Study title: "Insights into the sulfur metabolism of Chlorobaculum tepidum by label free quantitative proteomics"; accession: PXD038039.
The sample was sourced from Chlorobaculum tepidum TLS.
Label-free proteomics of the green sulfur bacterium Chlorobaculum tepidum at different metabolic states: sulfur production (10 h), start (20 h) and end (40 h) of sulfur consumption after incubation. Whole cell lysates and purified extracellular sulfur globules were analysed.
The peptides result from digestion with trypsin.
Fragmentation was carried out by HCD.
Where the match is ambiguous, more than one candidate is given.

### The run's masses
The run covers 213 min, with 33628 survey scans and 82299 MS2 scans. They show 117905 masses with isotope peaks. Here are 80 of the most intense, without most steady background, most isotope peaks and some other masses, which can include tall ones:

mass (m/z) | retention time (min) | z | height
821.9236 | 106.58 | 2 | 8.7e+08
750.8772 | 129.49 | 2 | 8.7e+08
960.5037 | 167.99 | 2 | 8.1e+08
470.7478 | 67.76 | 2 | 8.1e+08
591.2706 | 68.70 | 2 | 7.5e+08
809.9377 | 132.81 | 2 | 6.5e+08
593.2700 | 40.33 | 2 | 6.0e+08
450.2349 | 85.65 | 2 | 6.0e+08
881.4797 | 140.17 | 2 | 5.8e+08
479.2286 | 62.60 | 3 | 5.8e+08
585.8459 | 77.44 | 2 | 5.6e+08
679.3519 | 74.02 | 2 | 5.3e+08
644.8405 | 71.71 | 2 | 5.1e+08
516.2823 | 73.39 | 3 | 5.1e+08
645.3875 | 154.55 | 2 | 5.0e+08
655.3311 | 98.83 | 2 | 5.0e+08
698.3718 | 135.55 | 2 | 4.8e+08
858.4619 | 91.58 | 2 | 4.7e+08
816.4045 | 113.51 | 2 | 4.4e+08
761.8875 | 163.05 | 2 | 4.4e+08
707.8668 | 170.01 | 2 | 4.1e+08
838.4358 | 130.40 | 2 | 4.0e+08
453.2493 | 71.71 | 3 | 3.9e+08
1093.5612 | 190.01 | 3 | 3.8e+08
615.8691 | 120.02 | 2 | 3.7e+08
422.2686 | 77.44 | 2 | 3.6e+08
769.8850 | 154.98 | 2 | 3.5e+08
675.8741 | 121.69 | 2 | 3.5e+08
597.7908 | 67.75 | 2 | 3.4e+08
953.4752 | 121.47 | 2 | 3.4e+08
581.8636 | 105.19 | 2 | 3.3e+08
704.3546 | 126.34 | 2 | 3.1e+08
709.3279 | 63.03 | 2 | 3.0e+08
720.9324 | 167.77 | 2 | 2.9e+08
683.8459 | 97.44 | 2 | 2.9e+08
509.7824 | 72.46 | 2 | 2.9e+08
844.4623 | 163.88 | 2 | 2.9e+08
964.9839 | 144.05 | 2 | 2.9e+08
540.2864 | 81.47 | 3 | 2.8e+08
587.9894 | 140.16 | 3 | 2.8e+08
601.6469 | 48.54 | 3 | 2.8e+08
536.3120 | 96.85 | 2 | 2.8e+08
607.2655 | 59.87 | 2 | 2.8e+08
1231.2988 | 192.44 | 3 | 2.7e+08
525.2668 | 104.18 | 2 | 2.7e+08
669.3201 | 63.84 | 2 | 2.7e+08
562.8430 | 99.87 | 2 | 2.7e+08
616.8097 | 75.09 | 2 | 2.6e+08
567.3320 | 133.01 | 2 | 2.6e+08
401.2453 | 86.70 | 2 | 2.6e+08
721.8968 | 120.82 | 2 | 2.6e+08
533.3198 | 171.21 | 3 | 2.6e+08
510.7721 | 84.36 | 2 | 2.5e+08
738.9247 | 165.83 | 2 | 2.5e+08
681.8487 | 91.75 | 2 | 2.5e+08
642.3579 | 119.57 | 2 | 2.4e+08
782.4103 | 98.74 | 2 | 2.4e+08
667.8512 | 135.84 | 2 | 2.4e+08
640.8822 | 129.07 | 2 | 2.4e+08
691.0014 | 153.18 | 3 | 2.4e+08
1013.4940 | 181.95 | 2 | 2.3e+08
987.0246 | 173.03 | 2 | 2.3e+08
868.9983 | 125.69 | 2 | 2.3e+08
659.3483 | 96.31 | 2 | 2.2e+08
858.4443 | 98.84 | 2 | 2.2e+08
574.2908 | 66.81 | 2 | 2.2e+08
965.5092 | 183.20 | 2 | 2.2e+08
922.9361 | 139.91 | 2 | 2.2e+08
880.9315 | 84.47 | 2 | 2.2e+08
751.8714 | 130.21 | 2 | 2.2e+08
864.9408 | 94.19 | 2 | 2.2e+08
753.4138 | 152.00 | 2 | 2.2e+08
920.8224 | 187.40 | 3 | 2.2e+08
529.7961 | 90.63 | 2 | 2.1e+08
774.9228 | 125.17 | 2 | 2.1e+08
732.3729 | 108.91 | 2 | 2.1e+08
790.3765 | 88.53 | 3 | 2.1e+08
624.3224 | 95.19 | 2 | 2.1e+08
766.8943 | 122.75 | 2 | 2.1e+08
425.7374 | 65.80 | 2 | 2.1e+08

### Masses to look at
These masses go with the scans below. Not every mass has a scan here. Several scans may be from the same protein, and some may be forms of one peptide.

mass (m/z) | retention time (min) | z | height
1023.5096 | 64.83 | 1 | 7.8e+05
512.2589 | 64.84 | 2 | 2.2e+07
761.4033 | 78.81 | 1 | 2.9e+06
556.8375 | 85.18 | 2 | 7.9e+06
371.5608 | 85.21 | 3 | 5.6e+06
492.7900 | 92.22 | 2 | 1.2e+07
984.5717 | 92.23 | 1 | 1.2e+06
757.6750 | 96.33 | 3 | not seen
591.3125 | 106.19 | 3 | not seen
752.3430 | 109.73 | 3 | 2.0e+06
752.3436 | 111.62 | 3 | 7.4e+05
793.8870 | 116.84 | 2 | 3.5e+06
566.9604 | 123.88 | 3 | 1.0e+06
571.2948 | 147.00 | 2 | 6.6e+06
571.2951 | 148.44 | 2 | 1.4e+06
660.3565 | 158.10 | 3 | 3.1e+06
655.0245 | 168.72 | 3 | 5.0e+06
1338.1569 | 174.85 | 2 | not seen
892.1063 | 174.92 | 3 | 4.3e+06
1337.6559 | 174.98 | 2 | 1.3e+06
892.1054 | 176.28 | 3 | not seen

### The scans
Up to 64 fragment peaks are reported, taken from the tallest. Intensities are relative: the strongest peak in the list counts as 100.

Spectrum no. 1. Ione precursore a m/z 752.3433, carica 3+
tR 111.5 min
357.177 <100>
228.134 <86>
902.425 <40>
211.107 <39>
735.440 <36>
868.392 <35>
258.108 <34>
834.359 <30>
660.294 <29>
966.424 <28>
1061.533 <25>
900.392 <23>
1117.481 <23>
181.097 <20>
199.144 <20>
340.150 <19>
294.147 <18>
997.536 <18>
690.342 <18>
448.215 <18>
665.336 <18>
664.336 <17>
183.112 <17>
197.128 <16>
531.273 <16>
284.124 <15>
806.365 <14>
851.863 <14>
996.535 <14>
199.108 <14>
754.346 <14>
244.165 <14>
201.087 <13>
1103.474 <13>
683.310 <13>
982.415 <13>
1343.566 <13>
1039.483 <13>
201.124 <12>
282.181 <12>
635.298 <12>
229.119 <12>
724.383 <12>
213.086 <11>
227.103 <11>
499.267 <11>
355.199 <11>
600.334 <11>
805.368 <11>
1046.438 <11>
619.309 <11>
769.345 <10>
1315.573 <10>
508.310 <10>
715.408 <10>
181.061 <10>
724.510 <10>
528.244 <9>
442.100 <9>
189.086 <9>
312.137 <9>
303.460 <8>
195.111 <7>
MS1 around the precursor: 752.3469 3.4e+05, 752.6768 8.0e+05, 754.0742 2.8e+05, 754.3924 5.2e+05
Ions assigned: 294.147 y2; 683.310 y5; 754.346 y6; 966.424 y8; 1103.474 y9; 851.863 y14++; 900.392 y15++; 228.134 b2; 357.177 b3; 619.309 y5-CH4SO; 690.342 y6-CH4SO; 805.368 y7-CH4SO; 902.425 y8-CH4SO; 1039.483 y9-CH4SO; 868.392 y15-CH4SO++; 211.107 b2-NH3; 340.150 b3-NH3; 1046.438 b18-NH3++; 284.124 PDA internal
Peptide call: VQEVPTMGFYHPDAPEYM(+15.99)K
Probability: 0.99
Protein: magnesium chelatase (CT1955, H2VFJ5)

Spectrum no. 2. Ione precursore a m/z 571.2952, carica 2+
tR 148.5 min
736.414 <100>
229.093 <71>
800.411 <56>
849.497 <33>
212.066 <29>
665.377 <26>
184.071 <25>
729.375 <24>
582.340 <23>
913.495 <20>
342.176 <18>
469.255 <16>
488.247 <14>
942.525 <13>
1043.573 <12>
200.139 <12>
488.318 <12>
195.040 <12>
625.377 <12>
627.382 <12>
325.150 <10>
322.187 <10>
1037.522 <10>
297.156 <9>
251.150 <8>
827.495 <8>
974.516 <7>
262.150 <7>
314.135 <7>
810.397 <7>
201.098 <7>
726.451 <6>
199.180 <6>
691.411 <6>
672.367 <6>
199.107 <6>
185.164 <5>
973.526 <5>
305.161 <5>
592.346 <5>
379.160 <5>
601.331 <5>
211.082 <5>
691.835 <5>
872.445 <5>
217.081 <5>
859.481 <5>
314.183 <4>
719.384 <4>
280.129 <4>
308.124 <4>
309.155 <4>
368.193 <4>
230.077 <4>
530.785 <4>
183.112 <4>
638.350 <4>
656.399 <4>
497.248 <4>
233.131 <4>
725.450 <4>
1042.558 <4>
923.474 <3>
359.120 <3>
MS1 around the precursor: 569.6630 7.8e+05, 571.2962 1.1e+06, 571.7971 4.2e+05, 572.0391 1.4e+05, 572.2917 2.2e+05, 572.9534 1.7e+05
Ions assigned: 322.187 y2; 469.255 y3; 582.340 y4; 729.375 y5; 800.411 y6; 913.495 y7; 229.093 b2; 342.176 b3; 305.161 y2-NH3; 665.377 y5-CH4SO; 736.414 y6-CH4SO; 849.497 y7-CH4SO; 211.082 b2-H2O; 212.066 b2-NH3; 325.150 b3-NH3; 201.098 a2; 314.183 a3
Peptide call: NNIAM(+15.99)LFFR
Probability: 0.99
Protein: magnesium chelatase (CT1955, H2VFJ5)

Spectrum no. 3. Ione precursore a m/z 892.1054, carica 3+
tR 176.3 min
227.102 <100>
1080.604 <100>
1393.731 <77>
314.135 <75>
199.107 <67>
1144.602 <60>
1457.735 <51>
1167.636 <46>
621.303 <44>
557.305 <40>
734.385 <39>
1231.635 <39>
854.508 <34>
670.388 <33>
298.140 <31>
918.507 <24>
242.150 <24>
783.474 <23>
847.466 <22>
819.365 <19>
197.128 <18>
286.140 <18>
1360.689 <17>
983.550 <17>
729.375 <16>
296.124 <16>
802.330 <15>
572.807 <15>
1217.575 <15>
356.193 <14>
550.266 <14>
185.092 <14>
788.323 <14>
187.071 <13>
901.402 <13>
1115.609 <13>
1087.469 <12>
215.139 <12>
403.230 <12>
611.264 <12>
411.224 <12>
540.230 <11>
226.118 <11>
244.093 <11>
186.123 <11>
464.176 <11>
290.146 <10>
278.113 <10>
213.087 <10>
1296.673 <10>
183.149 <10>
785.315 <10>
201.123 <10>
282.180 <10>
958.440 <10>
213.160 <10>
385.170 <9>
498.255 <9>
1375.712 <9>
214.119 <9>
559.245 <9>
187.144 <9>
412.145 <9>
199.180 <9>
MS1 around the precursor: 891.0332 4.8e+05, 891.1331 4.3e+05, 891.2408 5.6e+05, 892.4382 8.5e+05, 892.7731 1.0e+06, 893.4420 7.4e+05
Ions assigned: 290.146 y2; 403.230 y3; 550.266 y4; 621.303 y5; 734.385 y6; 847.466 y7; 918.507 y8; 1144.602 y10; 572.807 y10++; 1231.635 y11; 1360.689 y12; 1457.735 y13; 729.375 y13++; 242.150 b2; 356.193 b3; 819.365 b7; 1217.575 b11; 557.305 y5-CH4SO; 670.388 y6-CH4SO; 783.474 y7-CH4SO; 854.508 y8-CH4SO; 983.550 y9-CH4SO; 1080.604 y10-CH4SO; 1167.636 y11-CH4SO; 1296.673 y12-CH4SO; 1393.731 y13-CH4SO; 802.330 b7-NH3; 901.402 b8-NH3; 1087.469 b10-NH3; 286.140 VGE internal; 296.124 PES-H2O internal; 298.140 PEA internal; 314.135 PES internal; 385.170 SPEA internal; 411.224 PEAL internal; 464.176 NEGY internal; 540.230 PESPE internal; 611.264 PESPEA internal
Peptide call: LQNEGYNVGELPESPEALLAM(+15.99)LDR
Probability: 0.99
Protein: magnesium chelatase (CT1955, H2VFJ5)

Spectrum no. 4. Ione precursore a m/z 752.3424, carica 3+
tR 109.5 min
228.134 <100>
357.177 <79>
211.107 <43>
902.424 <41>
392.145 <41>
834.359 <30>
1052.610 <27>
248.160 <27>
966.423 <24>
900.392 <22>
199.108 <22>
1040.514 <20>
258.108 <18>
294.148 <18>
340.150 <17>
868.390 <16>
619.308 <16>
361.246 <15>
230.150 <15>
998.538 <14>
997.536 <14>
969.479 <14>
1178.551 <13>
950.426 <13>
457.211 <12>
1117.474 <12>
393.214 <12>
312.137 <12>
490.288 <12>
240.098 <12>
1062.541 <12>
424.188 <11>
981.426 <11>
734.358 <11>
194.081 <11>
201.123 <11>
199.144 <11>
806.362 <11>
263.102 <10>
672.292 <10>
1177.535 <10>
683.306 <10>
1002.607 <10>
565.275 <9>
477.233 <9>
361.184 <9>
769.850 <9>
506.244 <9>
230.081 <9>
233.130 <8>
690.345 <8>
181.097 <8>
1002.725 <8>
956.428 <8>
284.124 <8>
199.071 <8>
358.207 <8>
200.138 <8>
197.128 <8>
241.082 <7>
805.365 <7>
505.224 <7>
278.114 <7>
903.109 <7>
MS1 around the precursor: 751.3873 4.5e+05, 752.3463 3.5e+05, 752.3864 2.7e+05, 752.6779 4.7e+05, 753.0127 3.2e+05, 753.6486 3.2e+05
The same precursor as scan 1, but 2 min earlier. The peaks in common include scan 1's b2, b3, y2, y5, y8 and y15++.
Ions assigned: 294.148 y2; 457.211 y3; 683.306 y5; 966.423 y8; 900.392 y15++; 228.134 b2; 357.177 b3; 230.150 y2-CH4SO; 393.214 y3-CH4SO; 619.308 y5-CH4SO; 690.345 y6-CH4SO; 902.424 y8-CH4SO; 868.390 y15-CH4SO++; 211.107 b2-NH3; 340.150 b3-NH3; 200.138 a2; 284.124 PDA internal
Peptide call: VQEVPTMGFYHPDAPEYM(+15.99)K
Probability: 0.90
Protein: magnesium chelatase (CT1955, H2VFJ5)
Likely interfering peptide: DGYEAYQLGFGER, charge 2, m/z 752.84; its peaks: 361.184 y3; 565.275 y5; 969.479 y8; 1040.514 y9

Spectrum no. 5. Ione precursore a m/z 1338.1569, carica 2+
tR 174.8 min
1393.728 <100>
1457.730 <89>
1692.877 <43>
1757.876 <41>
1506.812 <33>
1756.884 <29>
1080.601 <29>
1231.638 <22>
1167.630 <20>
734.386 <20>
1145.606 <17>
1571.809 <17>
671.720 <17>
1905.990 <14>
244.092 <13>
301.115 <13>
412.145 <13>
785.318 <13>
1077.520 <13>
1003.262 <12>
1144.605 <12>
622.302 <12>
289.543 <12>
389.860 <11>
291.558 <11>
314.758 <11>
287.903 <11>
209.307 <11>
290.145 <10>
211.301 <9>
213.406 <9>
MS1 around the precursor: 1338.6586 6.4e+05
Ions assigned: 290.145 y2; 734.386 y6; 1144.605 y10; 1231.638 y11; 1457.730 y13; 1756.884 y16; 1080.601 y10-CH4SO; 1393.728 y13-CH4SO; 1506.812 y14-CH4SO; 1692.877 y16-CH4SO; 1905.990 y18-CH4SO; 301.115 NEG internal; 1145.606 y10 13C; 1757.876 y16 13C
Peptide call: LQNEGYNVGELPESPEALLAM(+15.99)LDR selected as M+1
Probability: 0.90
Protein: magnesium chelatase (CT1955, H2VFJ5)

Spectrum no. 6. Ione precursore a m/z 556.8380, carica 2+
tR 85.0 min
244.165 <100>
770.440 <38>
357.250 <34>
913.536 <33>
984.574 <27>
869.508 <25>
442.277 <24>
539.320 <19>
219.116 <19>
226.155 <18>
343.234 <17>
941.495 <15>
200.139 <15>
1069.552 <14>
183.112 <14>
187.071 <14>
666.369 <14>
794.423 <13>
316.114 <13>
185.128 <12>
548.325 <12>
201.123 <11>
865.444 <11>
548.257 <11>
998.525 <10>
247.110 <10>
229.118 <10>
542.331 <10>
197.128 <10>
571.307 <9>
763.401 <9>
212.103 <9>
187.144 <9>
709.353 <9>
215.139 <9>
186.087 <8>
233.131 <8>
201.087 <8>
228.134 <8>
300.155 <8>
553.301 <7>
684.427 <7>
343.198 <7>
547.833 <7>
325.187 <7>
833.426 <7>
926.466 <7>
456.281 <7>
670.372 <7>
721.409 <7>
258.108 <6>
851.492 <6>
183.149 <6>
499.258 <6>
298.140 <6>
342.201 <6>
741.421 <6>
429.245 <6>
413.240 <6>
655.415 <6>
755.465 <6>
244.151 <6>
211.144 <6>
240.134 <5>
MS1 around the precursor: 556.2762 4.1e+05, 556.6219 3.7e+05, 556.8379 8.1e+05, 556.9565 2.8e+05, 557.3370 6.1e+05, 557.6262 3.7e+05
Ions assigned: 244.165 y2; 343.234 y3; 684.427 y6; 755.465 y7; 913.536 y9; 984.574 y10; 200.139 b2; 429.245 b5; 542.331 b6; 655.415 b7; 770.440 b8; 869.508 b9; 226.155 y2-H2O; 183.112 b2-NH3; 851.492 b9-H2O; 547.833 p-H2O++; 548.325 p-NH3++; 197.128 VP internal; 201.123 LD-CO internal; 229.118 LD internal; 342.201 LLD internal; 343.198 SAAL internal; 413.240 ALLD internal
Peptide call: KASAALLDVPK
Probability: 0.99
Protein: magnesium chelatase (CT1955, H2VFJ5)
Likely interfering peptide: IADAEVQFQSHPGIR, charge 3, m/z 556.62; its peaks: 185.128 b2; 300.155 b3; 442.277 y4; 666.369 y6; 794.423 y7; 941.495 y8; 1069.552 y9

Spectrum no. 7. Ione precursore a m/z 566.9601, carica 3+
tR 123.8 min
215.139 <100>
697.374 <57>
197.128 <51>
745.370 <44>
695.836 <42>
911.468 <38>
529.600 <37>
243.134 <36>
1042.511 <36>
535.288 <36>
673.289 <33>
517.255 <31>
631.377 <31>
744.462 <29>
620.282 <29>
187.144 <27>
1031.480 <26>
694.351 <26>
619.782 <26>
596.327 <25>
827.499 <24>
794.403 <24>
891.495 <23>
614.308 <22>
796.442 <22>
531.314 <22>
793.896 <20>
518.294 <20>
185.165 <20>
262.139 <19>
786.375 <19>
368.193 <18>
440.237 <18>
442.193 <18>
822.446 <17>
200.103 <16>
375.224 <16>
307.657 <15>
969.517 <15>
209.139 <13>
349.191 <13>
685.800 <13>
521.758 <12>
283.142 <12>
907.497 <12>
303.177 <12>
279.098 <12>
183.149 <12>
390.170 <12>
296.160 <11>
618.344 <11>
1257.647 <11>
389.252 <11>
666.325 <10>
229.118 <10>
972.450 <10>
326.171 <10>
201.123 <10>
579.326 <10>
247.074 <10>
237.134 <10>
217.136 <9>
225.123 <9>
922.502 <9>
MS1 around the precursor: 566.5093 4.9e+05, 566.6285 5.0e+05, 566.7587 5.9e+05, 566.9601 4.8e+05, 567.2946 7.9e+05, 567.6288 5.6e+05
Ions assigned: 303.177 y2; 440.237 y3; 596.327 y5; 697.374 y6; 349.191 y6++; 796.442 y7; 911.468 y8; 1042.511 y9; 521.758 y9++; 243.134 b2; 225.123 b2-H2O; 296.160 b3-H2O; 215.139 a2
Peptide call: ELAQTIMDVTGVHQR selected as M+1
Probability: 0.90
Protein: 3-beta hydroxysteroid dehydrogenase/isomerase family protein (CT1037, Q8KDL0)
Likely interfering peptide: LPVEEYFKDEFKR, charge 3, m/z 567.29; its peaks: 579.326 y4; 694.351 y5; 822.446 y6; 969.517 y7

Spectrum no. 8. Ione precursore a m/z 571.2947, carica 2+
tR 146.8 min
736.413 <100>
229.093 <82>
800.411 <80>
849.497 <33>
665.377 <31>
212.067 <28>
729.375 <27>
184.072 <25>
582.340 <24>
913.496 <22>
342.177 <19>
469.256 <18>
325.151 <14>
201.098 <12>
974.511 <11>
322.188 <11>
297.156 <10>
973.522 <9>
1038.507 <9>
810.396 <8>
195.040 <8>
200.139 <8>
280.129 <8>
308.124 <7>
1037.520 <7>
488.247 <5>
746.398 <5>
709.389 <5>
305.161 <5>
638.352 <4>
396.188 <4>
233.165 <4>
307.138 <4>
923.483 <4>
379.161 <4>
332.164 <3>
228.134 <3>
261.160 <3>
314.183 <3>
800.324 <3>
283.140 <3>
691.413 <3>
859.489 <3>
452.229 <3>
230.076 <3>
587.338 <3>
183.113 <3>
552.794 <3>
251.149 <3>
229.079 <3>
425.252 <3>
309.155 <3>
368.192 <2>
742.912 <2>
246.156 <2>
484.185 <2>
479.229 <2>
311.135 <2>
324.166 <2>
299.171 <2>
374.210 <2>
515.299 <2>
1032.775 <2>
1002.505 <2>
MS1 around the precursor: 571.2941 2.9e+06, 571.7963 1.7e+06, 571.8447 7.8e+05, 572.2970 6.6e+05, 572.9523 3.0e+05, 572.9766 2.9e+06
The same precursor as scan 2, but 2 min earlier. Recurring here: scan 2's b2, b3, y2, y3, y4, y5, y6 and y7.
Ions assigned: 322.188 y2; 469.256 y3; 582.340 y4; 729.375 y5; 800.411 y6; 913.496 y7; 229.093 b2; 342.177 b3; 305.161 y2-NH3; 452.229 y3-NH3; 665.377 y5-CH4SO; 736.413 y6-CH4SO; 849.497 y7-CH4SO; 212.067 b2-NH3; 324.166 b3-H2O; 325.151 b3-NH3; 396.188 b4-NH3; 201.098 a2; 314.183 a3; 200.139 NI-CO internal; 228.134 NI internal; 233.165 LF-CO internal; 261.160 LF internal; 299.171 NIA internal; 332.164 IAM(+15.99) internal; 479.229 AM(+15.99)LF internal
Peptide call: NNIAM(+15.99)LFFR
Probability: 0.99
Protein: magnesium chelatase (CT1955, H2VFJ5)

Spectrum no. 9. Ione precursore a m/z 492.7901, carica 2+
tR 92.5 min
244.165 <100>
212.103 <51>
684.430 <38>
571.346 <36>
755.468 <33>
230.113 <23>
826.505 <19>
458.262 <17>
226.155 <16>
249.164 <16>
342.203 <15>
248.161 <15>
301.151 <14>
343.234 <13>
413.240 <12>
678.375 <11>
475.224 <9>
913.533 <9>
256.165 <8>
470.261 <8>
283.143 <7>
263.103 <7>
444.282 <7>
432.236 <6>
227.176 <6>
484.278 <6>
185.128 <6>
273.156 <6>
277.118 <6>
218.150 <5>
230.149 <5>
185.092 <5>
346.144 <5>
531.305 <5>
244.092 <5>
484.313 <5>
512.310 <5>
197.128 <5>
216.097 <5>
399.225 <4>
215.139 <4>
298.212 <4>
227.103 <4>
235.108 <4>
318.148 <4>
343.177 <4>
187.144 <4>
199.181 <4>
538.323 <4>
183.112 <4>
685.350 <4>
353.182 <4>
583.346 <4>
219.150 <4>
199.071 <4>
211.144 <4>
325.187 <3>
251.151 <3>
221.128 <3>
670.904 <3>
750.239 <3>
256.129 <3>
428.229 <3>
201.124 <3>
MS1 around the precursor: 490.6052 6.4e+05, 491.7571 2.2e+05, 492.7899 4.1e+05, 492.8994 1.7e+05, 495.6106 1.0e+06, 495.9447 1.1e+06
Compared with scan 6, the neutral mass is about 128.10 Da lighter. The peaks in common include that scan's y2, y3, y6, y7 and y9. Moved by the same mass: scan 6's b5 to 301.151 (b4 here).
Ions assigned: 244.165 y2; 343.234 y3; 458.262 y4; 571.346 y5; 684.430 y6; 755.468 y7; 826.505 y8; 913.533 y9; 230.113 b3; 301.151 b4; 226.155 y2-H2O; 212.103 b3-H2O; 283.143 b4-H2O; 273.156 a4; 484.278 p-NH3++; 185.128 AL internal; 197.128 VP internal; 199.181 LL-CO internal; 227.176 LL internal; 256.165 AAL internal; 298.212 ALL internal; 342.203 LLD internal; 413.240 ALLD internal
Peptide call: ASAALLDVPK
Probability: 0.99
Protein: magnesium chelatase (CT1955, H2VFJ5)

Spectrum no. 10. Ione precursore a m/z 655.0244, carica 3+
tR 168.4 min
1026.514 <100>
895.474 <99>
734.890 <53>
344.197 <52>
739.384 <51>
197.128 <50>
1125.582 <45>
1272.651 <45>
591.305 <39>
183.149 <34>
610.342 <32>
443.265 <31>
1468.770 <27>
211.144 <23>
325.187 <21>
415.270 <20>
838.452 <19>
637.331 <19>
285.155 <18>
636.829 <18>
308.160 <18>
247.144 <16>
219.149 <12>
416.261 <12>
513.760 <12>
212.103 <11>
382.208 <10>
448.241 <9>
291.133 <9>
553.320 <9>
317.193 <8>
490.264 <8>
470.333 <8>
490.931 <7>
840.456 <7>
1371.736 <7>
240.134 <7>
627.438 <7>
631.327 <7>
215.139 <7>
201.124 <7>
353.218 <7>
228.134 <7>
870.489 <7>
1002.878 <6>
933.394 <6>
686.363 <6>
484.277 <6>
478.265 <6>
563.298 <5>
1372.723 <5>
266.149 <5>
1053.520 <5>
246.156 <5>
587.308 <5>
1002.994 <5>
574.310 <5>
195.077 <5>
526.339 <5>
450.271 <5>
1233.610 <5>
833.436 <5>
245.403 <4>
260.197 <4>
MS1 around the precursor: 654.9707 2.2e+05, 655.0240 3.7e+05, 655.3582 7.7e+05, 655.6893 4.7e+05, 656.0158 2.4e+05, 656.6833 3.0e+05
Ions assigned: 246.156 y2; 317.193 y3; 416.261 y4; 553.320 y5; 610.342 y6; 739.384 y7; 838.452 y8; 895.474 y9; 448.241 y9++; 1026.514 y10; 513.760 y10++; 1125.582 y11; 563.298 y11++; 1272.651 y12; 636.829 y12++; 686.363 y13++; 1468.770 y14; 734.890 y14++; 285.155 b3; 382.208 b4; 478.265 b5-NH3; 183.149 PL-CO internal; 197.128 PV internal; 211.144 PL internal; 212.103 NP internal; 219.149 VF-CO internal; 228.134 LN internal; 247.144 VF internal; 325.187 LNP internal; 344.197 PVF internal; 443.265 PVFV internal; 631.327 PVFVMG internal; 637.331 y12++ 13C
Peptide call: GLNPLPVFVMGVEGHVAAR
Probability: 0.99
Protein: magnesium chelatase (CT1955, H2VFJ5)

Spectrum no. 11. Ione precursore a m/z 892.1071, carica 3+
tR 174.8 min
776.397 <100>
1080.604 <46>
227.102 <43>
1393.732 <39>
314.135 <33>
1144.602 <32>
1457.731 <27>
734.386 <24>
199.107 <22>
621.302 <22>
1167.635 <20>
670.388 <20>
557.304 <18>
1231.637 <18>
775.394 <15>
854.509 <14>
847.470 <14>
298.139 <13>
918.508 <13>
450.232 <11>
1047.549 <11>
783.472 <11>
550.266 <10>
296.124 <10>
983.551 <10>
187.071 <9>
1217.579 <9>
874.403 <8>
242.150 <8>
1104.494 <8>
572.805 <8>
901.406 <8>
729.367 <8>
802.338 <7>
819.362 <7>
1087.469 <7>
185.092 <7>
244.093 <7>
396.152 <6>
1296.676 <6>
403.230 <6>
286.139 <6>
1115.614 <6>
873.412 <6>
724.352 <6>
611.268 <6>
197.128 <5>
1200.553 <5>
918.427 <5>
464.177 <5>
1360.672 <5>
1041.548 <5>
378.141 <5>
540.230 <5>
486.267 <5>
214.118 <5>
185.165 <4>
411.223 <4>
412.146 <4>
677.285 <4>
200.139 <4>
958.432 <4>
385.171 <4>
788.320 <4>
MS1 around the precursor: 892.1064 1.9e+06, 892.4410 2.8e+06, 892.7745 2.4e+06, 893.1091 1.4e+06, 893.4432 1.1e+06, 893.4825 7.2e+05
The same precursor as scan 3. Shared peaks include scan 3's y7, y8, y10, y10++, y11, y12, y13 and y13++.
Ions assigned: 403.230 y3; 550.266 y4; 621.302 y5; 734.386 y6; 847.470 y7; 918.508 y8; 1047.549 y9; 1144.602 y10; 572.805 y10++; 1231.637 y11; 1360.672 y12; 1457.731 y13; 729.367 y13++; 242.150 b2; 819.362 b7; 918.427 b8; 1104.494 b10; 1217.579 b11; 486.267 y4-CH4SO; 557.304 y5-CH4SO; 670.388 y6-CH4SO; 783.472 y7-CH4SO; 854.509 y8-CH4SO; 983.551 y9-CH4SO; 1080.604 y10-CH4SO; 1167.635 y11-CH4SO; 1296.676 y12-CH4SO; 1393.732 y13-CH4SO; 802.338 b7-NH3; 901.406 b8-NH3; 958.432 b9-NH3; 1087.469 b10-NH3; 1200.553 b11-NH3; 286.139 VGE internal; 296.124 PES-H2O internal; 298.139 PEA internal; 314.135 PES internal; 385.171 SPEA internal; 411.223 PEAL internal; 464.177 NEGY internal; 540.230 PESPE internal; 611.268 PESPEA internal
Peptide call: LQNEGYNVGELPESPEALLAM(+15.99)LDR
Probability: 0.99
Protein: magnesium chelatase (CT1955, H2VFJ5)

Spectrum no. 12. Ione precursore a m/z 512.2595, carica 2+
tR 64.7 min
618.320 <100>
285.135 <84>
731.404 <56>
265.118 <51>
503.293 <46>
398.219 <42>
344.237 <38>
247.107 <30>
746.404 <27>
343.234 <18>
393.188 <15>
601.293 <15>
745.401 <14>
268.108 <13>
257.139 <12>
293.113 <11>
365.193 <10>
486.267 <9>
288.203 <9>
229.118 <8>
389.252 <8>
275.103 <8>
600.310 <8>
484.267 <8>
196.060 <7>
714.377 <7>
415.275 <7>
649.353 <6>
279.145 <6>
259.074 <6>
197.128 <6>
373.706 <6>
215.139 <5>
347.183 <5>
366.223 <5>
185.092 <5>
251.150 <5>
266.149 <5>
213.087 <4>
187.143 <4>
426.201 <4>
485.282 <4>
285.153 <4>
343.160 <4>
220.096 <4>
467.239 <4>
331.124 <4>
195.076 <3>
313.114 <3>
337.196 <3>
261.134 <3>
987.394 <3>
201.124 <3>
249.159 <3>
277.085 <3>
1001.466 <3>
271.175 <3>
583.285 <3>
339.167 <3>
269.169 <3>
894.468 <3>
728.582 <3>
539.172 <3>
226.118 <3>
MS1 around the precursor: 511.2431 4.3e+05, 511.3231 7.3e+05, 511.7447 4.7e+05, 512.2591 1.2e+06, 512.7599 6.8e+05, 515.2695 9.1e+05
Ions assigned: 288.203 y2; 389.252 y3; 503.293 y4; 618.320 y5; 731.404 y6; 894.468 y7; 293.113 b2; 271.175 y2-NH3; 485.282 y4-H2O; 486.267 y4-NH3; 600.310 y5-H2O; 601.293 y5-NH3; 714.377 y6-NH3; 275.103 b2-H2O; 265.118 a2; 187.143 TI-CO internal; 197.128 TI-H2O internal; 201.124 ID-CO internal; 215.139 TI internal; 229.118 ID internal; 313.114 DNT-H2O internal; 331.124 DNT internal; 343.160 IDN internal
Peptide call: EYIDNTIR
Probability: 0.99
Protein: magnesium chelatase (CT1955, H2VFJ5)

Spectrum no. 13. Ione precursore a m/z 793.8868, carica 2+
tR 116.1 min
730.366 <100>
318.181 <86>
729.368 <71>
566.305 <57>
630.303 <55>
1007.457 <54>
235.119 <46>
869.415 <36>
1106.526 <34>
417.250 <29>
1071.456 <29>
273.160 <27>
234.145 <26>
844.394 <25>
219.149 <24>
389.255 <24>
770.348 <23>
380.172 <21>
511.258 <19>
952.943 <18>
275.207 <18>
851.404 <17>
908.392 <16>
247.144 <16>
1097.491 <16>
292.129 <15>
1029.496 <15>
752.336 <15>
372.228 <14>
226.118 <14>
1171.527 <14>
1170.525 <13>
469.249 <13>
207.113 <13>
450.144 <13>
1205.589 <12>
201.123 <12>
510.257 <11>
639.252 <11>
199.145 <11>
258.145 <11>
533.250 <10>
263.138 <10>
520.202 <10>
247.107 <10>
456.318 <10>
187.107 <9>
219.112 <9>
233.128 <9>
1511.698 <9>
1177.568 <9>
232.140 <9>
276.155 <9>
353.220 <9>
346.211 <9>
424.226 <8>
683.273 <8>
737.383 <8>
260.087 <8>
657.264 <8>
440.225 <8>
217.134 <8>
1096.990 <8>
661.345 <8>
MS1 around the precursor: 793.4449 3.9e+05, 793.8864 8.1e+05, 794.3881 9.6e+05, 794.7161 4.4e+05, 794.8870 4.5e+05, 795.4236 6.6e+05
Ions assigned: 232.140 y2; 533.250 y5; 630.303 y6; 908.392 y8; 1071.456 y9; 1170.525 y10; 318.181 b3; 417.250 b4; 469.249 y5-CH4SO; 566.305 y6-CH4SO; 729.368 y7-CH4SO; 844.394 y8-CH4SO; 1007.457 y9-CH4SO; 1106.526 y10-CH4SO; 1205.589 y11-CH4SO; 389.255 a4; 1171.527 y10 13C
Peptide call: VAFVVYDYPPGM(+15.99)GR
Probability: 0.98
Protein: magnesium chelatase (CT1955, H2VFJ5)
Likely interfering peptide: HPYSGDLVYTAFSGSHQDAISK, charge 3, m/z 794.04; its peaks: 234.145 y2; 235.119 b2; 657.264 b6; 770.348 b7; 869.415 b8; 1029.496 y10

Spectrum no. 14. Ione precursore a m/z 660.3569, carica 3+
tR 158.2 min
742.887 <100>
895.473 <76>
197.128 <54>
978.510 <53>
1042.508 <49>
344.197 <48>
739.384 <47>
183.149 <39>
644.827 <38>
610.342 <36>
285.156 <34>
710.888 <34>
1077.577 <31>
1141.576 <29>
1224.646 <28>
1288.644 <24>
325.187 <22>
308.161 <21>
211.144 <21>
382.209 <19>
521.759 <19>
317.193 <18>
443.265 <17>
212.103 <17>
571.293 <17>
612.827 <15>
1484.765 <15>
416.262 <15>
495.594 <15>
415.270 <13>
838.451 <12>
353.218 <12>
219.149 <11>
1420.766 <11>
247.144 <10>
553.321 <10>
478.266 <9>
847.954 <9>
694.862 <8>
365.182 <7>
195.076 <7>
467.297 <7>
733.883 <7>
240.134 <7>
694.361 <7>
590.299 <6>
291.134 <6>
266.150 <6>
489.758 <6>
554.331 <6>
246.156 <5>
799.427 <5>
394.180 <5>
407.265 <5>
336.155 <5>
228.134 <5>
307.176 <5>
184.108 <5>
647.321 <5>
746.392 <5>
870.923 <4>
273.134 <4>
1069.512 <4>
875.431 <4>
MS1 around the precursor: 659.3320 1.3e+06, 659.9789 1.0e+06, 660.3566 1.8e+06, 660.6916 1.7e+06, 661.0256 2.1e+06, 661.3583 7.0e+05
Against scan 10, the neutral mass is about 16.00 Da heavier. Recurring here: scan 10's y2, y3, y4, y5, y6, y7, y8 and y9. Shifted by that mass, divided by the ion's charge: scan 10's y10 to 1042.508, y10++ to 521.759, y11 to 1141.576, y11++ to 571.293, y12 to 1288.644.
Ions assigned: 246.156 y2; 317.193 y3; 416.262 y4; 553.321 y5; 610.342 y6; 739.384 y7; 838.451 y8; 895.473 y9; 1042.508 y10; 521.759 y10++; 1141.576 y11; 571.293 y11++; 1288.644 y12; 644.827 y12++; 694.361 y13++; 1484.765 y14; 742.887 y14++; 799.427 y15++; 847.954 y16++; 285.156 b3; 382.209 b4; 978.510 y10-CH4SO; 489.758 y10-CH4SO++; 1077.577 y11-CH4SO; 1224.646 y12-CH4SO; 612.827 y12-CH4SO++; 1420.766 y14-CH4SO; 710.888 y14-CH4SO++; 733.883 y14-H2O++; 365.182 b4-NH3; 478.266 b5-NH3; 183.149 PL-CO internal; 184.108 NP-CO internal; 197.128 PV internal; 211.144 PL internal; 212.103 NP internal; 219.149 VF-CO internal; 228.134 LN internal; 247.144 VF internal; 325.187 LNP internal; 344.197 PVF internal; 394.180 FVM(+15.99) internal; 407.265 PLPV internal; 443.265 PVFV internal; 554.331 PLPVF internal; 590.299 PVFVM(+15.99) internal; 647.321 PVFVM(+15.99)G internal; 694.862 y13++ 13C
Peptide call: GLNPLPVFVM(+15.99)GVEGHVAAR
Probability: 0.99
Protein: magnesium chelatase (CT1955, H2VFJ5)

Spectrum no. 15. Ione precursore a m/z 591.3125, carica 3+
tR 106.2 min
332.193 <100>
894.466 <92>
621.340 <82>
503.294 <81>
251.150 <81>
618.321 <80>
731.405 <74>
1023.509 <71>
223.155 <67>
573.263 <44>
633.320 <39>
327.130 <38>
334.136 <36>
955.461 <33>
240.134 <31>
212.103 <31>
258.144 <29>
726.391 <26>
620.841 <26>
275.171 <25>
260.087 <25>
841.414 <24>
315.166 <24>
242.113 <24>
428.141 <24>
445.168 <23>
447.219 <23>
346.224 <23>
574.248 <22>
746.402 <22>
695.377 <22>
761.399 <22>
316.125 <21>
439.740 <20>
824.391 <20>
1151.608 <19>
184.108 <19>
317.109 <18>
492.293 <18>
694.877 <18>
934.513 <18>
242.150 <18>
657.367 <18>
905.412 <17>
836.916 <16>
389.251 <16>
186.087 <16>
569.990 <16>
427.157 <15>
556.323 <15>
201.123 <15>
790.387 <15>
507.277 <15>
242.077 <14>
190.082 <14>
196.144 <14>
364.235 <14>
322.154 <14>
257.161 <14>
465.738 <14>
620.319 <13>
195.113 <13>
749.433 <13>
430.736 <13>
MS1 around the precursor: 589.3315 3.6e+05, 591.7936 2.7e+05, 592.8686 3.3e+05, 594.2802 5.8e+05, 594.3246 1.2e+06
Relative to scan 12, the neutral mass is about 748.41 Da heavier. The peaks in common include that scan's y3, y4, y5, y6 and y7.
Ions assigned: 389.251 y3; 503.294 y4; 618.321 y5; 731.405 y6; 894.466 y7; 1023.509 y8; 1151.608 y9; 761.399 y12++; 251.150 b2; 364.235 b3; 492.293 b4; 621.340 b5; 749.433 b6; 439.740 b7++; 346.224 b3-H2O; 430.736 b7-H2O++; 223.155 a2; 240.134 EK-H2O internal; 242.150 LQ internal; 258.144 EK internal
Peptide call: HLLQEKEYIDNTIR
Probability: 0.90
Protein: magnesium chelatase (CT1955, H2VFJ5)

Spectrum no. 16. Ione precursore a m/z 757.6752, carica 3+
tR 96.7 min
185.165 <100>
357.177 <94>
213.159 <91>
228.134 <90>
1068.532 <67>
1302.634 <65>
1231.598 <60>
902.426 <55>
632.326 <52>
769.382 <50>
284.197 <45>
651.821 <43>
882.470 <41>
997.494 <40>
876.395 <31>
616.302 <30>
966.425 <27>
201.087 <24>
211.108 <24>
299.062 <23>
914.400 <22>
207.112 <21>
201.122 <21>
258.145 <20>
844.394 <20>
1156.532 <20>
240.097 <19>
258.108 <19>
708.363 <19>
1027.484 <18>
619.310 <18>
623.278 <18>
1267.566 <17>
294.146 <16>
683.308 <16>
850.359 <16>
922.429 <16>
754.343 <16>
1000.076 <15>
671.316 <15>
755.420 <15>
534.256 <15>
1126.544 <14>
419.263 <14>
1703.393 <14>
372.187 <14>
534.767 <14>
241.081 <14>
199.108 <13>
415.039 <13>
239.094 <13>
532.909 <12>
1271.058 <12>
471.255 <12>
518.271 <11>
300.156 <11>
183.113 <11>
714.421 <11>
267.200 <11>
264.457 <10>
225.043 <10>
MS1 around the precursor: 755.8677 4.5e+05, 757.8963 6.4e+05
Against scan 1, this peptide measures about 16.00 Da heavier. Recurring here: that scan's b2, b3, y2, y5, y6 and y8.
Ions assigned: 294.146 y2; 683.308 y5; 754.343 y6; 966.425 y8; 228.134 b2; 357.177 b3; 619.310 y5-CH4SO; 902.426 y8-CH4SO; 211.108 b2-NH3
Peptide call: VQEVPTM(+15.99)GFYHPDAPEYM(+15.99)K
Probability: 0.90
Protein: magnesium chelatase (CT1955, H2VFJ5)

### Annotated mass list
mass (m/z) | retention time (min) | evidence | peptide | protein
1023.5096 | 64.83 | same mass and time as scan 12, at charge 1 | EYIDNTIR | magnesium chelatase (H2VFJ5)
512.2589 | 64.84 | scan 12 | EYIDNTIR | magnesium chelatase (H2VFJ5)
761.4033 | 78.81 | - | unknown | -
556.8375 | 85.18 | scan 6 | KASAALLDVPK | magnesium chelatase (H2VFJ5)
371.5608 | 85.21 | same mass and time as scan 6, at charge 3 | KASAALLDVPK | magnesium chelatase (H2VFJ5)
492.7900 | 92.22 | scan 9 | ASAALLDVPK | magnesium chelatase (H2VFJ5)
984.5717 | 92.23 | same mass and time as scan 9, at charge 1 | ASAALLDVPK | magnesium chelatase (H2VFJ5)
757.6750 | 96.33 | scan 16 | VQEVPTM(+15.99)GFYHPDAPEYM(+15.99)K | magnesium chelatase (H2VFJ5)
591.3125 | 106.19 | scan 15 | HLLQEKEYIDNTIR | magnesium chelatase (H2VFJ5)
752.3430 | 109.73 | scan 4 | VQEVPTMGFYHPDAPEYM(+15.99)K | magnesium chelatase (H2VFJ5)
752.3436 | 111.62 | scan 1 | VQEVPTMGFYHPDAPEYM(+15.99)K | magnesium chelatase (H2VFJ5)
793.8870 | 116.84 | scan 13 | VAFVVYDYPPGM(+15.99)GR | magnesium chelatase (H2VFJ5)
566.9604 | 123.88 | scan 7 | ELAQTIMDVTGVHQR selected as M+1 | 3-beta hydroxysteroid dehydrogenase/isomerase family protein (Q8KDL0)
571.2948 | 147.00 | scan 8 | NNIAM(+15.99)LFFR | magnesium chelatase (H2VFJ5)
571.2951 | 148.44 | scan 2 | NNIAM(+15.99)LFFR | magnesium chelatase (H2VFJ5)
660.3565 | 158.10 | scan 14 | GLNPLPVFVM(+15.99)GVEGHVAAR | magnesium chelatase (H2VFJ5)
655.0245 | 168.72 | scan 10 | GLNPLPVFVMGVEGHVAAR | magnesium chelatase (H2VFJ5)
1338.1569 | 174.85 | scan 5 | LQNEGYNVGELPESPEALLAM(+15.99)LDR selected as M+1 | magnesium chelatase (H2VFJ5)
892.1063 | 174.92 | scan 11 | LQNEGYNVGELPESPEALLAM(+15.99)LDR | magnesium chelatase (H2VFJ5)
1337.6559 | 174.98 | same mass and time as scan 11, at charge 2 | LQNEGYNVGELPESPEALLAM(+15.99)LDR | magnesium chelatase (H2VFJ5)
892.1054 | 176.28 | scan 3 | LQNEGYNVGELPESPEALLAM(+15.99)LDR | magnesium chelatase (H2VFJ5)

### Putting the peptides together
- Scans 1, 2, 3, 4, 5, 6, 8, 9, 10, 11, 12, 13, 14, 15 and 16: 9 peptides of magnesium chelatase (CT1955, H2VFJ5). These scans cover residues 223-241, 261-269, 271-284, 290-308, 435-459 and 468-491 of its 1295 residues.